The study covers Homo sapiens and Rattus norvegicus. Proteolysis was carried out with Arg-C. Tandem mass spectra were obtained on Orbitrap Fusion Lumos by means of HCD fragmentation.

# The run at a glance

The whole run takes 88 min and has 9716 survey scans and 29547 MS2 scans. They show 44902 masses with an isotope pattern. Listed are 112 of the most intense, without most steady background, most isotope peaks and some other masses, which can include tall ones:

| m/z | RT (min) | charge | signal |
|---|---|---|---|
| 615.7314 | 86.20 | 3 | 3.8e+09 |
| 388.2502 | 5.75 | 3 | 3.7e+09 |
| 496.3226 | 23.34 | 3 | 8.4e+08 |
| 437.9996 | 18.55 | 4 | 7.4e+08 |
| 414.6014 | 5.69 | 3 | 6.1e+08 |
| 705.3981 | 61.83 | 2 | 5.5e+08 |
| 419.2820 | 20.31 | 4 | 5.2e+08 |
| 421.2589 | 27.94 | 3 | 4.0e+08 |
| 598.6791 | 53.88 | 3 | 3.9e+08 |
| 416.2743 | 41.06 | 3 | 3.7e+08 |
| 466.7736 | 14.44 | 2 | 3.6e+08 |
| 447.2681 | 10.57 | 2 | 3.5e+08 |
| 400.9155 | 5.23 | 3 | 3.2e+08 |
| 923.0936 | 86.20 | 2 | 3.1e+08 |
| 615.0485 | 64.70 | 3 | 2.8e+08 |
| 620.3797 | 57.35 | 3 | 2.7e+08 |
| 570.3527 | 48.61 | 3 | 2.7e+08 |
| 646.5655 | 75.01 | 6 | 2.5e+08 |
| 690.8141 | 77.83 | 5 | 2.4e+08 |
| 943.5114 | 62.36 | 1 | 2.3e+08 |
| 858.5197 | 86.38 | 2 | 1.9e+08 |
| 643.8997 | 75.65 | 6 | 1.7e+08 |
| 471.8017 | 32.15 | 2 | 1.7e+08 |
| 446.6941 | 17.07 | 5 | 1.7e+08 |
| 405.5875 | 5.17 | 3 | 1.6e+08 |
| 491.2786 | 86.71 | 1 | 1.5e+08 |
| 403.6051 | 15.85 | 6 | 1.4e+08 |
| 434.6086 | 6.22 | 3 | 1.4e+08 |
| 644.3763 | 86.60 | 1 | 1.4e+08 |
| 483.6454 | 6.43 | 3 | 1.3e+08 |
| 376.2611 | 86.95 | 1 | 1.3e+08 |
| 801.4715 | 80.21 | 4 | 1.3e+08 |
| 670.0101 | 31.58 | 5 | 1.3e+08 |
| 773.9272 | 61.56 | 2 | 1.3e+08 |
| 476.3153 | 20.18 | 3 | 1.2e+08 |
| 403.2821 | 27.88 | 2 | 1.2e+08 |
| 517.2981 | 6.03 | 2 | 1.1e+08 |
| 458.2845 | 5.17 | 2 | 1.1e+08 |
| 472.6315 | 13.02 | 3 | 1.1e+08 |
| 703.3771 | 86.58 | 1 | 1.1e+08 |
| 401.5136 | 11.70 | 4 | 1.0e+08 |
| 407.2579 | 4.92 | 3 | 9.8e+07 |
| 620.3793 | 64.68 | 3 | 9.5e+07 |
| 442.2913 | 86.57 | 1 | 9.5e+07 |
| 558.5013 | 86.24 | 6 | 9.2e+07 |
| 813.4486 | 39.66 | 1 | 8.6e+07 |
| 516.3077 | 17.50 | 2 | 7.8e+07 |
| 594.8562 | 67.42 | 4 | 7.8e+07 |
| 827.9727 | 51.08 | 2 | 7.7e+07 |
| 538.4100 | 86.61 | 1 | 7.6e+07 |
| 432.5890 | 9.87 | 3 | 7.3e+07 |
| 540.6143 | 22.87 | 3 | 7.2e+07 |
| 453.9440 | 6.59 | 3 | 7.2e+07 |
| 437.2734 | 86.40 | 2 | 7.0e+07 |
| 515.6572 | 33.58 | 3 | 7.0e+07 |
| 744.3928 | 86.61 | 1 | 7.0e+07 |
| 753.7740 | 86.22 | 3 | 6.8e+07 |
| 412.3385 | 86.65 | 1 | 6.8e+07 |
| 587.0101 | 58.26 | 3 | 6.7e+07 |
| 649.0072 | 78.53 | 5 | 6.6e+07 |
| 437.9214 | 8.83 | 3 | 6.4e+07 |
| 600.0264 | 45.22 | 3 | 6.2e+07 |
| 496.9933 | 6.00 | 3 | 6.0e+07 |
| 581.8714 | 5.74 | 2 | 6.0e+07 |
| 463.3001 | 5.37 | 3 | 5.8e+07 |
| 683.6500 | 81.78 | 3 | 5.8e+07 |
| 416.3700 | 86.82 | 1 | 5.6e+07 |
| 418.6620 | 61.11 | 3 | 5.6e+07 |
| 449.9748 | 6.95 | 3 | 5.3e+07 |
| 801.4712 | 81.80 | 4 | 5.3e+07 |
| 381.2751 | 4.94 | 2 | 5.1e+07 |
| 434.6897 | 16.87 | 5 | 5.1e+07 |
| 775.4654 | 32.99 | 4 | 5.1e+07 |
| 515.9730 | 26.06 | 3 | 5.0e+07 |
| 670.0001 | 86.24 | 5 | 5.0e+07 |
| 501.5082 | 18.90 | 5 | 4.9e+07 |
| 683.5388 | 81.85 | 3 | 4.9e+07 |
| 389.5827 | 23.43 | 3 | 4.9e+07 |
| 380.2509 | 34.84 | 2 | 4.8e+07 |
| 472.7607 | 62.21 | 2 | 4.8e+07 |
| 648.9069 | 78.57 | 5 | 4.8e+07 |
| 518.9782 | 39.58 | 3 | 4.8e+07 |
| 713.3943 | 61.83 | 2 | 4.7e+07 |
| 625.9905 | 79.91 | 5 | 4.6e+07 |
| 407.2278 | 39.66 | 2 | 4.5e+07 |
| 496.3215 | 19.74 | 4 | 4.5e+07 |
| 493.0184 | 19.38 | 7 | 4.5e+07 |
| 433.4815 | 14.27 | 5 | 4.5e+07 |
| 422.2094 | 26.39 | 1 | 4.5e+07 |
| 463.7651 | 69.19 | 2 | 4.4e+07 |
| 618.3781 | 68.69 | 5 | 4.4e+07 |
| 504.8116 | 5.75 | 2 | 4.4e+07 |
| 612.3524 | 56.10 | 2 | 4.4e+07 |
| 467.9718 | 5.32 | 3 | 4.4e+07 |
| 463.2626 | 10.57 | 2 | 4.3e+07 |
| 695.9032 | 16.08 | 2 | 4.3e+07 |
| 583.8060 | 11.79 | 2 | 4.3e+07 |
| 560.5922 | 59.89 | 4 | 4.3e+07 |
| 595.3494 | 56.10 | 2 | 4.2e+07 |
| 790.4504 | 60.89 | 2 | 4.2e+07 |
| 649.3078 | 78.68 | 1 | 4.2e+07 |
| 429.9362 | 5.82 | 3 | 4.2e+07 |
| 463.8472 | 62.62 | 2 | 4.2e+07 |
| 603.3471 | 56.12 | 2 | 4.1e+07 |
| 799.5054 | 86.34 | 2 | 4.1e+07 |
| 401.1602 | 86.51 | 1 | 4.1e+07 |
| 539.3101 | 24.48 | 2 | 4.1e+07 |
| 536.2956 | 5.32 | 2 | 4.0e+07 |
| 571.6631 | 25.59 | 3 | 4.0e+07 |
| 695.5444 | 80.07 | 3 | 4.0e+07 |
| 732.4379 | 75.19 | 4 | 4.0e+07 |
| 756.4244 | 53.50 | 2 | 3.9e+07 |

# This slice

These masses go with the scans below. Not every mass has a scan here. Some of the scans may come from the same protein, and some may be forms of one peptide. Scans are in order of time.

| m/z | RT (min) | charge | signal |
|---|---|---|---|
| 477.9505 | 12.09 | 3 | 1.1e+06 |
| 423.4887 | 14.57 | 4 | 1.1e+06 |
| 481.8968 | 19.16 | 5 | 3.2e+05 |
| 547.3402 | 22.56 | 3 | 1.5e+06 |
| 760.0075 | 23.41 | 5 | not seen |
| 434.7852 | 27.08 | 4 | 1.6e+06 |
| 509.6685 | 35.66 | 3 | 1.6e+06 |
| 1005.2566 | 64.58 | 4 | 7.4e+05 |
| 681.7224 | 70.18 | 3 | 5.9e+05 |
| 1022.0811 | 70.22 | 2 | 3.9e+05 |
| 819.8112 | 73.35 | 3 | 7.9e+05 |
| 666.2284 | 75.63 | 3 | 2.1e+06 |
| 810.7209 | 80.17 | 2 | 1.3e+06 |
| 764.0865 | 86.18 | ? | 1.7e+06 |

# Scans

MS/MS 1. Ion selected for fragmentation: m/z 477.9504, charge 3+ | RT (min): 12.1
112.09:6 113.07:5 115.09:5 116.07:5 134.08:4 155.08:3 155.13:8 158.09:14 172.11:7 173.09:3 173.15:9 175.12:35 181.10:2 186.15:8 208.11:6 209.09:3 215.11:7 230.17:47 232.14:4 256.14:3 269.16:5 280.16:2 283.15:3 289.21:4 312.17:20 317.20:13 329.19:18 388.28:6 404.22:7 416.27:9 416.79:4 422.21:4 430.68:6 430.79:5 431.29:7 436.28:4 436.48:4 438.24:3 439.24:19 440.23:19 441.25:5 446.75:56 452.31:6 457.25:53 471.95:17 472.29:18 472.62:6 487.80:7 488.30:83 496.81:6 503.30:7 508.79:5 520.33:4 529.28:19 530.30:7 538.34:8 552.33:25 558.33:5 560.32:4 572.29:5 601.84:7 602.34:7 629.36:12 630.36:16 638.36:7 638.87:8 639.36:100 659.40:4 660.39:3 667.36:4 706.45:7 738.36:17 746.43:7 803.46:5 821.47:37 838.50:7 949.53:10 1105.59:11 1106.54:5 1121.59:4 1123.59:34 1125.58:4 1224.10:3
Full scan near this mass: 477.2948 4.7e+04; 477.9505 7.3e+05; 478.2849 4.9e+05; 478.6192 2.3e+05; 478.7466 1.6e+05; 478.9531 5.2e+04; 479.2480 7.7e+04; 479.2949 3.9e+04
Explained peaks:
- imm(R-NH3), 112.09
- y1-NH3+, 158.09
- y1+, 175.12
- y2-NH3+, 215.11
- whole tag, 230.17
- y2+, 232.14
- a1+, 289.21
- y3-NH3+, 312.17
- b1+, 317.20
- y3+, 329.19
- a2+, 388.28
- b2+, 416.27
- b4++, 430.79
- y4-H2O+, 439.24
- y4-NH3+, 440.23
- y4+, 457.25
- parent-H2O+++, 471.95
- parent-H2O+++ 13C, 472.29
- b5++, 488.30
- b3+, 503.30
- y7++, 508.79
- b6++, 552.33
- y8++, 558.33
- internal SK[TMT6plex]D, 560.32
- y5+, 572.29
- b8++, 629.36
Best hit: [TMT6plex]-SVSK[TMT6plex]DQPGR (firm)

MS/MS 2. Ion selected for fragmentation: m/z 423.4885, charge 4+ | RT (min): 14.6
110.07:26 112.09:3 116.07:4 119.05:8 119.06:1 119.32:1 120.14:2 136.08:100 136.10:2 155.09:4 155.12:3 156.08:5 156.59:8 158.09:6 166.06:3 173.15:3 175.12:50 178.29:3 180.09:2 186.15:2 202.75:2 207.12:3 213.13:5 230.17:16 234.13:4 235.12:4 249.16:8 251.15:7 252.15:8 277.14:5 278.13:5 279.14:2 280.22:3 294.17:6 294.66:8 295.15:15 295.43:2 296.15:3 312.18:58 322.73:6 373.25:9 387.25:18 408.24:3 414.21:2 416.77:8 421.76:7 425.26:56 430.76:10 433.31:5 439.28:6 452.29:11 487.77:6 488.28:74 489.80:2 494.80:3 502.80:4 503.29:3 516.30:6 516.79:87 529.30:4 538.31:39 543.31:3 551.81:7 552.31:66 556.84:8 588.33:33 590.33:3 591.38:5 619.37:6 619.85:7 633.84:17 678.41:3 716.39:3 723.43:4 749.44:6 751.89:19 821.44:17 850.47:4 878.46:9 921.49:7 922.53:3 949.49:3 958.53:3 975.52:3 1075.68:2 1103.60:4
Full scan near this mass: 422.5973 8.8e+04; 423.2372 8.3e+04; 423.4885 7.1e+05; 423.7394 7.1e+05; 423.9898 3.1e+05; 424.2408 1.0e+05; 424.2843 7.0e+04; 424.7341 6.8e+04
Explained peaks:
- imm(H), 110.07
- imm(R-NH3), 112.09
- imm(Y), 136.08
- y2++, 156.59
- y1-NH3+, 158.09
- y1+, 175.12
- y3++, 213.13
- whole tag, 230.17
- internal IH, 251.15
- y2-H2O+, 294.17
- y4++, 294.66
- y2-NH3+, 295.15
- y2+, 312.18
- b2++, 322.73
- b3++, 387.25
- y3-NH3+, 408.24
- b4-H2O++, 421.76
- y3+, 425.26
- b4++, 430.76
- b5++, 488.28
- b6++, 516.79
- b7-H2O++, 543.31
- b7++, 552.31
- y4+, 588.33
- b8++, 633.84
- y6+, 716.39
- b5-NH3+, 958.53
- b7+, 1103.60
Best hit: [TMT6plex]-K[TMT6plex]GESDGAYIHR (firm)

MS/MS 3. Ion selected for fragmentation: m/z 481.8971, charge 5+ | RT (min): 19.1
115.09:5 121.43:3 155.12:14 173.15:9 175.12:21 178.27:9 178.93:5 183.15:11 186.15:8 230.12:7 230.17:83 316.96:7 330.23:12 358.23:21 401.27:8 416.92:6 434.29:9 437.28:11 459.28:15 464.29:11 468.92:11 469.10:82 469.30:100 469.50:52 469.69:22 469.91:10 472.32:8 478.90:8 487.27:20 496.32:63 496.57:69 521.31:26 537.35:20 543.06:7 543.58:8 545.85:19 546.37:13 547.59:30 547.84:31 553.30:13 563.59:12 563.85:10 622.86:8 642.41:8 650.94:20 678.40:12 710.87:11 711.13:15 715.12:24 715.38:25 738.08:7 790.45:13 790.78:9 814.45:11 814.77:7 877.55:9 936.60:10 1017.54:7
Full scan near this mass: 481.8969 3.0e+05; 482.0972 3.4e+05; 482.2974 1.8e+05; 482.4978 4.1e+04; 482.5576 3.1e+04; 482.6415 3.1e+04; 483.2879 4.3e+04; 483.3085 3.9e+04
Explained peaks:
- y1+, 175.12
- whole tag, 230.17
- a1+, 330.23
- b1+, 358.23
- y7+++, 434.29
- a2+, 459.28
- parent-CH4SO^5, 469.10
- parent-CH4SO^5 13C, 469.30
- parent-CH4SO^5 13C2, 469.50
- b2+, 487.27
- y5-NH3++, 537.35
- y5++, 545.85
- b5++, 553.30
- y7-NH3++, 642.41
- y7++, 650.94
Best hit: [TMT6plex]-QEM[Oxidation]K[TMT6plex]NPISNK[TMT6plex]K[TMT6plex]R (tentative)

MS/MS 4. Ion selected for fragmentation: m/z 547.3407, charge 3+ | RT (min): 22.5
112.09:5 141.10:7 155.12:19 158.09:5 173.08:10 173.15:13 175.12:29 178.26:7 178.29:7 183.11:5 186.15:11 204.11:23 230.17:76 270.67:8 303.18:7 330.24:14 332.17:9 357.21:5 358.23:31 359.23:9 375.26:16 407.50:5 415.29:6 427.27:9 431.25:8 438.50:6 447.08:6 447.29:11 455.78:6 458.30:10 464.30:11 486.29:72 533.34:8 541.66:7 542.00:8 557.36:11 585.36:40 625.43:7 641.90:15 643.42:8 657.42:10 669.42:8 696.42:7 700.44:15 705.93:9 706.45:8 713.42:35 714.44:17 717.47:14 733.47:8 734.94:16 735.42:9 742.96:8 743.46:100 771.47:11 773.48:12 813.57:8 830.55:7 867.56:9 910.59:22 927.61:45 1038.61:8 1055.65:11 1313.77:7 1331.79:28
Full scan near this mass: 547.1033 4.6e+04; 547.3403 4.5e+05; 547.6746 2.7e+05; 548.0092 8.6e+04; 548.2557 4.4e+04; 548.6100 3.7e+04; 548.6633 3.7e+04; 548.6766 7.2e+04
Explained peaks:
- imm(R-NH3), 112.09
- y1-NH3+, 158.09
- y1+, 175.12
- whole tag, 230.17
- y2+, 303.18
- a1+, 330.24
- b1+, 358.23
- y4++, 359.23
- internal GK[TMT6plex], 415.29
- y6-NH3++, 455.78
- a2+, 458.30
- y6++, 464.30
- b2+, 486.29
- parent-NH3+++, 541.66
- parent-NH3+++ 13C, 542.00
- a3+, 557.36
- b3+, 585.36
- internal PLGK[TMT6plex], 625.43
- y9++, 641.90
- y3-NH3+, 643.42
- b8++, 669.42
- y4-NH3+, 700.44
- b4+, 713.42
- y4+, 717.47
- y5+, 830.55
- y6-NH3+, 910.59
- y6+, 927.61
- y7+, 1055.65
Best hit: [TMT6plex]-QQVQPLGK[TMT6plex]QR (firm)

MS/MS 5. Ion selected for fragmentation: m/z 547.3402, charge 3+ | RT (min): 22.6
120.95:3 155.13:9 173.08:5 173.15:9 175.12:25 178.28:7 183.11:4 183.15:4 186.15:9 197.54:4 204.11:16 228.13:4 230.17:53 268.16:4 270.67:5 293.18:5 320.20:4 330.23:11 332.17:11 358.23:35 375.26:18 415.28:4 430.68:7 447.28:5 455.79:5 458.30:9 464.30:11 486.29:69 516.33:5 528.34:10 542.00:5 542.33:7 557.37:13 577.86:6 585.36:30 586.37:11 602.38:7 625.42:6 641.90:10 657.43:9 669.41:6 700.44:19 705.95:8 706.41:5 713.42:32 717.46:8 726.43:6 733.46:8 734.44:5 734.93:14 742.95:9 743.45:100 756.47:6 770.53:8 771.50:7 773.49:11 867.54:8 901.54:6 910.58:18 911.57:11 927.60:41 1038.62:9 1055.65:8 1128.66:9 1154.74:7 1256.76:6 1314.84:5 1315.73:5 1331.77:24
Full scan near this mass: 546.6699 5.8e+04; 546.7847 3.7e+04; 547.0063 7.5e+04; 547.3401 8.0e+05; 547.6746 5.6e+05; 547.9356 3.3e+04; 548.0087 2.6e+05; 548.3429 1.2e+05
The same precursor as scan 4 and at about the same time. Shared peaks include scan 4's b4+, b8++, y1+, y4+, y6+, y6++, y7+ and y9++.
Explained peaks:
- y1+, 175.12
- whole tag, 230.17
- a1+, 330.23
- b1+, 358.23
- y6-NH3++, 455.79
- a2+, 458.30
- y6++, 464.30
- b2+, 486.29
- y7++, 528.34
- a3+, 557.37
- y8++, 577.86
- b3+, 585.36
- y9++, 641.90
- b8++, 669.41
- y4-NH3+, 700.44
- b4+, 713.42
- y4+, 717.46
- b9++, 733.46
- y6-NH3+, 910.58
- y6+, 927.60
- y7-NH3+, 1038.62
- y7+, 1055.65
- y8+, 1154.74
Best hit: [TMT6plex]-QQVQPLGK[TMT6plex]QR (firm)

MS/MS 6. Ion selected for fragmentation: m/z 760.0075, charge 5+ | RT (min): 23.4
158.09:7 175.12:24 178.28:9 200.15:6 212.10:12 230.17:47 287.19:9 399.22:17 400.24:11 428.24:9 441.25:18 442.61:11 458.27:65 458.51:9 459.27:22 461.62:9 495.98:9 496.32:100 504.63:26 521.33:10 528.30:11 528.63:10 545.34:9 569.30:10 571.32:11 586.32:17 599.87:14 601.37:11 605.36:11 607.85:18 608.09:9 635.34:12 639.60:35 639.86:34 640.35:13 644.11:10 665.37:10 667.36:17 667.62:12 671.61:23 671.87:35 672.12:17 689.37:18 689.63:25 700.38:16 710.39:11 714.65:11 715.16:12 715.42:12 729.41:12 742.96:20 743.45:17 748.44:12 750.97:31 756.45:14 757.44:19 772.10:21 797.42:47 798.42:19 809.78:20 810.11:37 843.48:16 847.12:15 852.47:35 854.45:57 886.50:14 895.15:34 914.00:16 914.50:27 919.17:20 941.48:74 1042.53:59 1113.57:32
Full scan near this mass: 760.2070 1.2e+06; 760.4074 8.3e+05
Explained peaks:
- y1-NH3+, 158.09
- y1+, 175.12
- internal PN, 212.10
- whole tag, 230.17
- b1+, 287.19
- y7++, 399.22
- y4-NH3+, 441.25
- b11+++, 442.61
- y4+, 458.27
- b12+++, 461.62
- b13+++, 504.63
- b14+++, 528.30
- y5-NH3+, 569.30
- b15+++, 571.32
- y5+, 586.32
- b10-NH3++, 605.36
- y6+, 700.38
- internal K[TMT6plex]ENQ, 729.41
- y7+, 797.42
- b19+++, 809.78
- b19+++ 13C, 810.11
- b20+++, 852.47
- y8+, 854.45
- b21+++, 895.15
- b16++, 914.00
- b16++ 13C, 914.50
- y9+, 941.48
- y10+, 1042.53
- y11+, 1113.57
Best hit: [TMT6plex]-GPPRPRPAPAVGEAEDK[TMT6plex]ENQQATSGPNQPSVR (firm)

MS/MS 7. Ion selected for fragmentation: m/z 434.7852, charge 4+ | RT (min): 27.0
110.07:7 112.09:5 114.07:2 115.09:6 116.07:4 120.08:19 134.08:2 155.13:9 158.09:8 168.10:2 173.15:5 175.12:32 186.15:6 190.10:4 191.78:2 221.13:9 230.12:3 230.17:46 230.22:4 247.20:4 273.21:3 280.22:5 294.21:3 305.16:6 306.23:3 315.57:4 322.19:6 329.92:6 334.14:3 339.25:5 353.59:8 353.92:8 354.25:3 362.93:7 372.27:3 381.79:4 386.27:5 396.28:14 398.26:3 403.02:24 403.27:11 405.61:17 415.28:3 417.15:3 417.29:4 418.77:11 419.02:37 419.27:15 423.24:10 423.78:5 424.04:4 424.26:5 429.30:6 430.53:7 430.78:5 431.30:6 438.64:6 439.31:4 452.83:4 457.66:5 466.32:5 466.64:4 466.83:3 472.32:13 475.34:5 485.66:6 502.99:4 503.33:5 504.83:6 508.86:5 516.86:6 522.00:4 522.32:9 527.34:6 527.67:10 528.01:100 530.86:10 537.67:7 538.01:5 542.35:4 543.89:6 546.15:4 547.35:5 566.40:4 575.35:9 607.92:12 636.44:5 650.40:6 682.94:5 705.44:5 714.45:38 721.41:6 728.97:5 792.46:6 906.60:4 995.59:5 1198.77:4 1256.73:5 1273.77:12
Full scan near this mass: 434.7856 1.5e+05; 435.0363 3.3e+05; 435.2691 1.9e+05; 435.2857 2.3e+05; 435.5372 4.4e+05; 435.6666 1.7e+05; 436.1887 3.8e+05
Explained peaks:
- imm(R-NH3), 112.09
- imm(F), 120.08
- y1-NH3+, 158.09
- y1+, 175.12
- whole tag, 230.17
- y2-NH3+, 305.16
- b2+++, 315.57
- y2+, 322.19
- b3+++, 339.25
- b4+++, 362.93
- b5+++, 405.61
- y3+, 423.24
- parent-NH3++++, 430.53
- parent-NH3++++ 13C, 430.78
- b6+++, 438.64
- b7+++, 472.32
- b4++, 543.89
- y8++, 575.35
- b5++, 607.92
- y6+, 721.41
Best hit: [TMT6plex]-K[TMT6plex]K[TMT6plex]AAQVTFR (firm)

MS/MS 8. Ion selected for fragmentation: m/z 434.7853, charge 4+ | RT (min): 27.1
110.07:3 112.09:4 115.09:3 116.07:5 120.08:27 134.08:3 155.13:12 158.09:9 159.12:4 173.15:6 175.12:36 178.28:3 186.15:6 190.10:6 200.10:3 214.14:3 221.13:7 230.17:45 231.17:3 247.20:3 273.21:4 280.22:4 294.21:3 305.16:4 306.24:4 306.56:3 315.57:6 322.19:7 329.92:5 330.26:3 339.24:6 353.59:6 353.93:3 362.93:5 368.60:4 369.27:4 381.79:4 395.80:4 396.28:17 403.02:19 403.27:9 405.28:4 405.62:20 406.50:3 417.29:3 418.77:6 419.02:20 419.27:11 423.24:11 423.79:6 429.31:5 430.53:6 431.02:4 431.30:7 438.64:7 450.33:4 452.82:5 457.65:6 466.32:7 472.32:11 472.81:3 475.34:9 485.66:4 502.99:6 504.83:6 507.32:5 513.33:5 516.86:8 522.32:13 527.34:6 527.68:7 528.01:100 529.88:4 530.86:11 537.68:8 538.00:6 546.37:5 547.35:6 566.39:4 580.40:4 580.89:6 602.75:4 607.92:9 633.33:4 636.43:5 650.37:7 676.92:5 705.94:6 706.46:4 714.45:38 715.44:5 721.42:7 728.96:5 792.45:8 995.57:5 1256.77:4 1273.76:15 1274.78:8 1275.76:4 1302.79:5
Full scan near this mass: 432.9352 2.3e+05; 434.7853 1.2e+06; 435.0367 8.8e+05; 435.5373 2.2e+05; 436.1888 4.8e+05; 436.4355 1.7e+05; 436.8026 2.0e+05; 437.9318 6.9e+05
The same precursor as scan 7 and at about the same time. The peaks in common include scan 7's b5++, b5+++, b6+++, b7+++, y1+, y2+, y3+ and y6+.
Explained peaks:
- imm(R-NH3), 112.09
- imm(F), 120.08
- y1-NH3+, 158.09
- y1+, 175.12
- whole tag, 230.17
- b1++, 294.21
- y2-NH3+, 305.16
- b2+++, 315.57
- y2+, 322.19
- b3+++, 339.24
- b4+++, 362.93
- b5+++, 405.62
- y3+, 423.24
- parent-NH3++++, 430.53
- b6+++, 438.64
- b7+++, 472.32
- b5++, 607.92
- y5-NH3+, 633.33
- y5+, 650.37
- y6+, 721.42
- y7+, 792.45
Best hit: [TMT6plex]-K[TMT6plex]K[TMT6plex]AAQVTFR (firm)

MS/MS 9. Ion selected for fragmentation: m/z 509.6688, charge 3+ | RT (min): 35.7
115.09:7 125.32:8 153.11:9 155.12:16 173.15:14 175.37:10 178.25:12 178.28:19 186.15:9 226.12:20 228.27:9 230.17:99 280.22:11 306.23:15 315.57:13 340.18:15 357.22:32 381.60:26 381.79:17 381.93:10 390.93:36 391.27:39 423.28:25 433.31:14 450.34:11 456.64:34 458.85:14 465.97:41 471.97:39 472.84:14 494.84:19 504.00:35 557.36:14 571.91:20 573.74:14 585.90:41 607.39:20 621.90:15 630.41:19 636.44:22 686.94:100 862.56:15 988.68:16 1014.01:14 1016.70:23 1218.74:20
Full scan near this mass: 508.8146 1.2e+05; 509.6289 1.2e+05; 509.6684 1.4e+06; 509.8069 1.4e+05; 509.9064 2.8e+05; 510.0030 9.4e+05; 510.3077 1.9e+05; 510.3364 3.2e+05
Explained peaks:
- whole tag, 230.17
- y3-NH3+, 340.18
- y3+, 357.22
- b2++, 472.84
- parent-NH3+++, 504.00
- b4++, 585.90
Best hit: [TMT6plex]-K[TMT6plex]K[TMT6plex]PEPQL (fair)

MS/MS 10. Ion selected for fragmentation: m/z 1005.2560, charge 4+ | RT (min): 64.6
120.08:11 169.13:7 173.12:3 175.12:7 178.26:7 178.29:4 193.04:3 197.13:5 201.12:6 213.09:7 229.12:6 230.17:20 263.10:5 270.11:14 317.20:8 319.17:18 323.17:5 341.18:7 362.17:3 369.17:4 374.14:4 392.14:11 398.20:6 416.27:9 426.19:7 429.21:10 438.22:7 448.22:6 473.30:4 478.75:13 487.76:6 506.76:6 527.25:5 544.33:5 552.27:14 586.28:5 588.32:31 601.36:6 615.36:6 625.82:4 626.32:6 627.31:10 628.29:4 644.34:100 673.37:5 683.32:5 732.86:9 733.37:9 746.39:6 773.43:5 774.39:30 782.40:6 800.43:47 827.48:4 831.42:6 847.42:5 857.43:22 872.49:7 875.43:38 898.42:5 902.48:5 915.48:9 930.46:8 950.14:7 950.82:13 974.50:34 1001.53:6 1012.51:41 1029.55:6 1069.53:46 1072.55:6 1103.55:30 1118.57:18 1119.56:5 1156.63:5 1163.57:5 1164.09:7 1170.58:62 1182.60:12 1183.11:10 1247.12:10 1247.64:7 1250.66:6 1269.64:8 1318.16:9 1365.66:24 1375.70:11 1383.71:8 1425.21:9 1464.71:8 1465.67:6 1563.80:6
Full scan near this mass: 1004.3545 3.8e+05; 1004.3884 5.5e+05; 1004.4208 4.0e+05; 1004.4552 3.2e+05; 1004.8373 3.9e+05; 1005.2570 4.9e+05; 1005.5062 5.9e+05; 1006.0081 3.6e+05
Explained peaks:
- imm(F), 120.08
- internal VP-CO, 169.13
- y1+, 175.12
- internal VP, 197.13
- internal TV, 201.12
- internal PD, 213.09
- internal VE, 229.12
- whole tag, 230.17
- internal GPD, 270.11
- b1+, 317.20
- y3+, 319.17
- internal EFD-H2O, 374.14
- internal EFD, 392.14
- b2+, 416.27
- y4+, 448.22
- b3+, 473.30
- y10++, 506.76
- internal GEK[TMT6plex], 544.33
- b4+, 588.32
- internal GEK[TMT6plex]G, 601.36
- y6-H2O+, 626.32
- y6-NH3+, 627.31
- y6+, 644.34
- internal EGEK[TMT6plex], 673.37
- a6+, 746.39
- b6+, 774.39
- y8+, 800.43
- b7-H2O+, 857.43
- b7+, 875.43
- y9-NH3+, 898.42
- b8+, 974.50
- y10+, 1012.51
- y11+, 1069.53
- b9+, 1103.55
- b17++, 1118.57
- y22++, 1163.57
- y12+, 1170.58
- b19++, 1182.60
- b20++, 1247.12
- y13+, 1269.64
- b22++, 1318.16
- b11+, 1365.66
- y26-H2O++, 1375.70
- y14+, 1383.71
- b12+, 1464.71
- b13+, 1563.80
Best hit: [TMT6plex]-SVGDGETVEFDVVEGEK[TMT6plex]GAEAANVTGPDGVPVEGSR (firm)

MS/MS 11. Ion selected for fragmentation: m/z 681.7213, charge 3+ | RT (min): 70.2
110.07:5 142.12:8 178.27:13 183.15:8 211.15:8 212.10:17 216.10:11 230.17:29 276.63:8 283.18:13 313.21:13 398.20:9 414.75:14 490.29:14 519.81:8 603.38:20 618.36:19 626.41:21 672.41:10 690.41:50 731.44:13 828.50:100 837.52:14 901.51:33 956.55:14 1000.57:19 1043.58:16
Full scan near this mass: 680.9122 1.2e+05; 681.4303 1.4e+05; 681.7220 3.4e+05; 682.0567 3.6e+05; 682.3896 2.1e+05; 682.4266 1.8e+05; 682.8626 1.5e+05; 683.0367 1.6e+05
Explained peaks:
- internal PGG, 212.10
- internal SQ, 216.10
- whole tag, 230.17
- internal PGGVS, 398.20
- y8++, 414.75
- b2+, 490.29
- b3+, 603.38
- y6+, 618.36
- b4-CH4SO+, 626.41
- b4+, 690.41
- y7+, 731.44
- y8+, 828.50
- b7+, 901.51
- y9+, 956.55
- b8+, 1000.57
- y10+, 1043.58
Best hit: [TMT6plex]-M[Oxidation]LLSPGGVSQPLTASLAR (firm)

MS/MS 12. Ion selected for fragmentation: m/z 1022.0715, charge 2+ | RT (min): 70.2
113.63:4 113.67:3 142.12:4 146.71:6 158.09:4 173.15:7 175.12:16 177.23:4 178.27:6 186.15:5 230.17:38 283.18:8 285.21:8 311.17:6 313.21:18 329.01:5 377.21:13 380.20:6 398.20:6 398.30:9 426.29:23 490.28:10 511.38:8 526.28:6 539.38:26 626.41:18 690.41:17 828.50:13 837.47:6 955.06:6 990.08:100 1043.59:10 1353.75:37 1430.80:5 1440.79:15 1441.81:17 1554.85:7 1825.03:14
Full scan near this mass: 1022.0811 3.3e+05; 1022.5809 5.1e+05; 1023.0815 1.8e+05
Same neutral mass as scan 11, at another charge and at about the same time. Recurring here: scan 11's b2+, b4+, y8+ and y10+.
Explained peaks:
- y1-NH3+, 158.09
- y1+, 175.12
- whole tag, 230.17
- b1+, 377.21
- b2-CH4SO+, 426.29
- b2+, 490.28
- b3-CH4SO+, 539.38
- b4-CH4SO+, 626.41
- b4+, 690.41
- y8+, 828.50
- parent-CH4SO++, 990.08
- y10+, 1043.59
- y14+, 1353.75
- y15+, 1440.79
Best hit: [TMT6plex]-M[Oxidation]LLSPGGVSQPLTASLAR (fair)

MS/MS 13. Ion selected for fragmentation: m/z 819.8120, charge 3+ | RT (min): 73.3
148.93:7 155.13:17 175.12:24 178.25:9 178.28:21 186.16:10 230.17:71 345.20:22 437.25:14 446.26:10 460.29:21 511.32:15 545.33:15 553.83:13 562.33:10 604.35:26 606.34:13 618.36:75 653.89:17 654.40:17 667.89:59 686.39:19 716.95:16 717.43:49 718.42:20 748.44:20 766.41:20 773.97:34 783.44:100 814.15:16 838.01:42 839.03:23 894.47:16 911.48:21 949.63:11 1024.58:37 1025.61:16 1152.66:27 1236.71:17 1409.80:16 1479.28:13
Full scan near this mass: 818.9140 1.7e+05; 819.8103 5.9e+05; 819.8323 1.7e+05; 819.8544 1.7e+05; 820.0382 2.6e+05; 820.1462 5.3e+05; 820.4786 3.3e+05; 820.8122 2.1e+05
Explained peaks:
- y1+, 175.12
- whole tag, 230.17
- b1+, 345.20
- internal PPEL, 437.25
- y4+, 460.29
- b6-NH3++, 545.33
- b6++, 553.83
- y10++, 562.33
- b7++, 618.36
- b8++, 667.89
- y6+, 686.39
- b9++, 717.43
- y7-NH3+, 766.41
- b10++, 773.97
- y7+, 783.44
- parent-NH3+++, 814.15
- b11++, 838.01
- y8-NH3+, 894.47
- y8+, 911.48
- y9+, 1024.58
Best hit: [TMT6plex]-DTVK[TMT6plex]FGEVVLQPPELTAR (firm)

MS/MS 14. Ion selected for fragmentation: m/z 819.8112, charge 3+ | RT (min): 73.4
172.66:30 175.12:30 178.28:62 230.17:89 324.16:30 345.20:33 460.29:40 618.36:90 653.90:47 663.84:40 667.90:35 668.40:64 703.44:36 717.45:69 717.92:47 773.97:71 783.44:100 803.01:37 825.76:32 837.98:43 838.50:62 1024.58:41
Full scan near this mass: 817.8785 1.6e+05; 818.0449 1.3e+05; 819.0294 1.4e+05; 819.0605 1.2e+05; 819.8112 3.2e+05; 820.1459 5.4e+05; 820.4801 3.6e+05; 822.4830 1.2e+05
The same precursor as scan 13 and at about the same time. Shared peaks include that scan's b1+, b7++, b8++, b10++, y1+, y4+, y7+ and y9+.
Explained peaks:
- y1+, 175.12
- whole tag, 230.17
- internal PPE, 324.16
- b1+, 345.20
- y4+, 460.29
- b7++, 618.36
- b8++, 667.90
- b10++, 773.97
- y7+, 783.44
- b11++, 837.98
- y9+, 1024.58
Best hit: [TMT6plex]-DTVK[TMT6plex]FGEVVLQPPELTAR (good)

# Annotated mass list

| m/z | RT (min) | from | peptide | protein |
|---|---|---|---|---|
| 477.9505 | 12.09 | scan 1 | [TMT6plex]-SVSK[TMT6plex]DQPGR | CCDC137 |
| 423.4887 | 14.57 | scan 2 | [TMT6plex]-K[TMT6plex]GESDGAYIHR | CCDC137 |
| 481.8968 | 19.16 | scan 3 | [TMT6plex]-QEM[Oxidation]K[TMT6plex]NPISNK[TMT6plex]K[TMT6plex]R (only a guess) | CCDC137, if the peptide is right |
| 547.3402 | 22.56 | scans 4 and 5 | [TMT6plex]-QQVQPLGK[TMT6plex]QR | CCDC137 |
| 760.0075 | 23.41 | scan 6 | [TMT6plex]-GPPRPRPAPAVGEAEDK[TMT6plex]ENQQATSGPNQPSVR | YBX3 |
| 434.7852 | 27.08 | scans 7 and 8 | [TMT6plex]-K[TMT6plex]K[TMT6plex]AAQVTFR | CCDC137 |
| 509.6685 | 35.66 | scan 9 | [TMT6plex]-K[TMT6plex]K[TMT6plex]PEPQL (uncertain) | CCDC137, if the peptide is right |
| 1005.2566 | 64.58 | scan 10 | [TMT6plex]-SVGDGETVEFDVVEGEK[TMT6plex]GAEAANVTGPDGVPVEGSR | YBX3 |
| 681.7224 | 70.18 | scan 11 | [TMT6plex]-M[Oxidation]LLSPGGVSQPLTASLAR | CCDC137 |
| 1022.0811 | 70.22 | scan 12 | [TMT6plex]-M[Oxidation]LLSPGGVSQPLTASLAR (uncertain) | CCDC137, if the peptide is right |
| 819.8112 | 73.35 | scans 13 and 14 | [TMT6plex]-DTVK[TMT6plex]FGEVVLQPPELTAR | CCDC137 |
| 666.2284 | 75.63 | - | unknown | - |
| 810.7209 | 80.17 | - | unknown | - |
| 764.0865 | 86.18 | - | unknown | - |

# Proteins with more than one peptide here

- Scans 1, 2, 4, 5, 7, 8, 11, 13 and 14: 6 peptides of Coiled-coil domain-containing protein 137 (CCDC137, Q6PK04, Homo sapiens). These scans cover residues 27-36, 87-95, 118-128, 194-211, 215-223 and 230-247 of its 289 residues. Scans 3, 9 and 12 may belong here too.
- Scans 6 and 10: 2 peptides of Y-box-binding protein 3 (YBX3, P16989, Homo sapiens). These scans cover residues 134-169 and 295-326 of its 372 residues.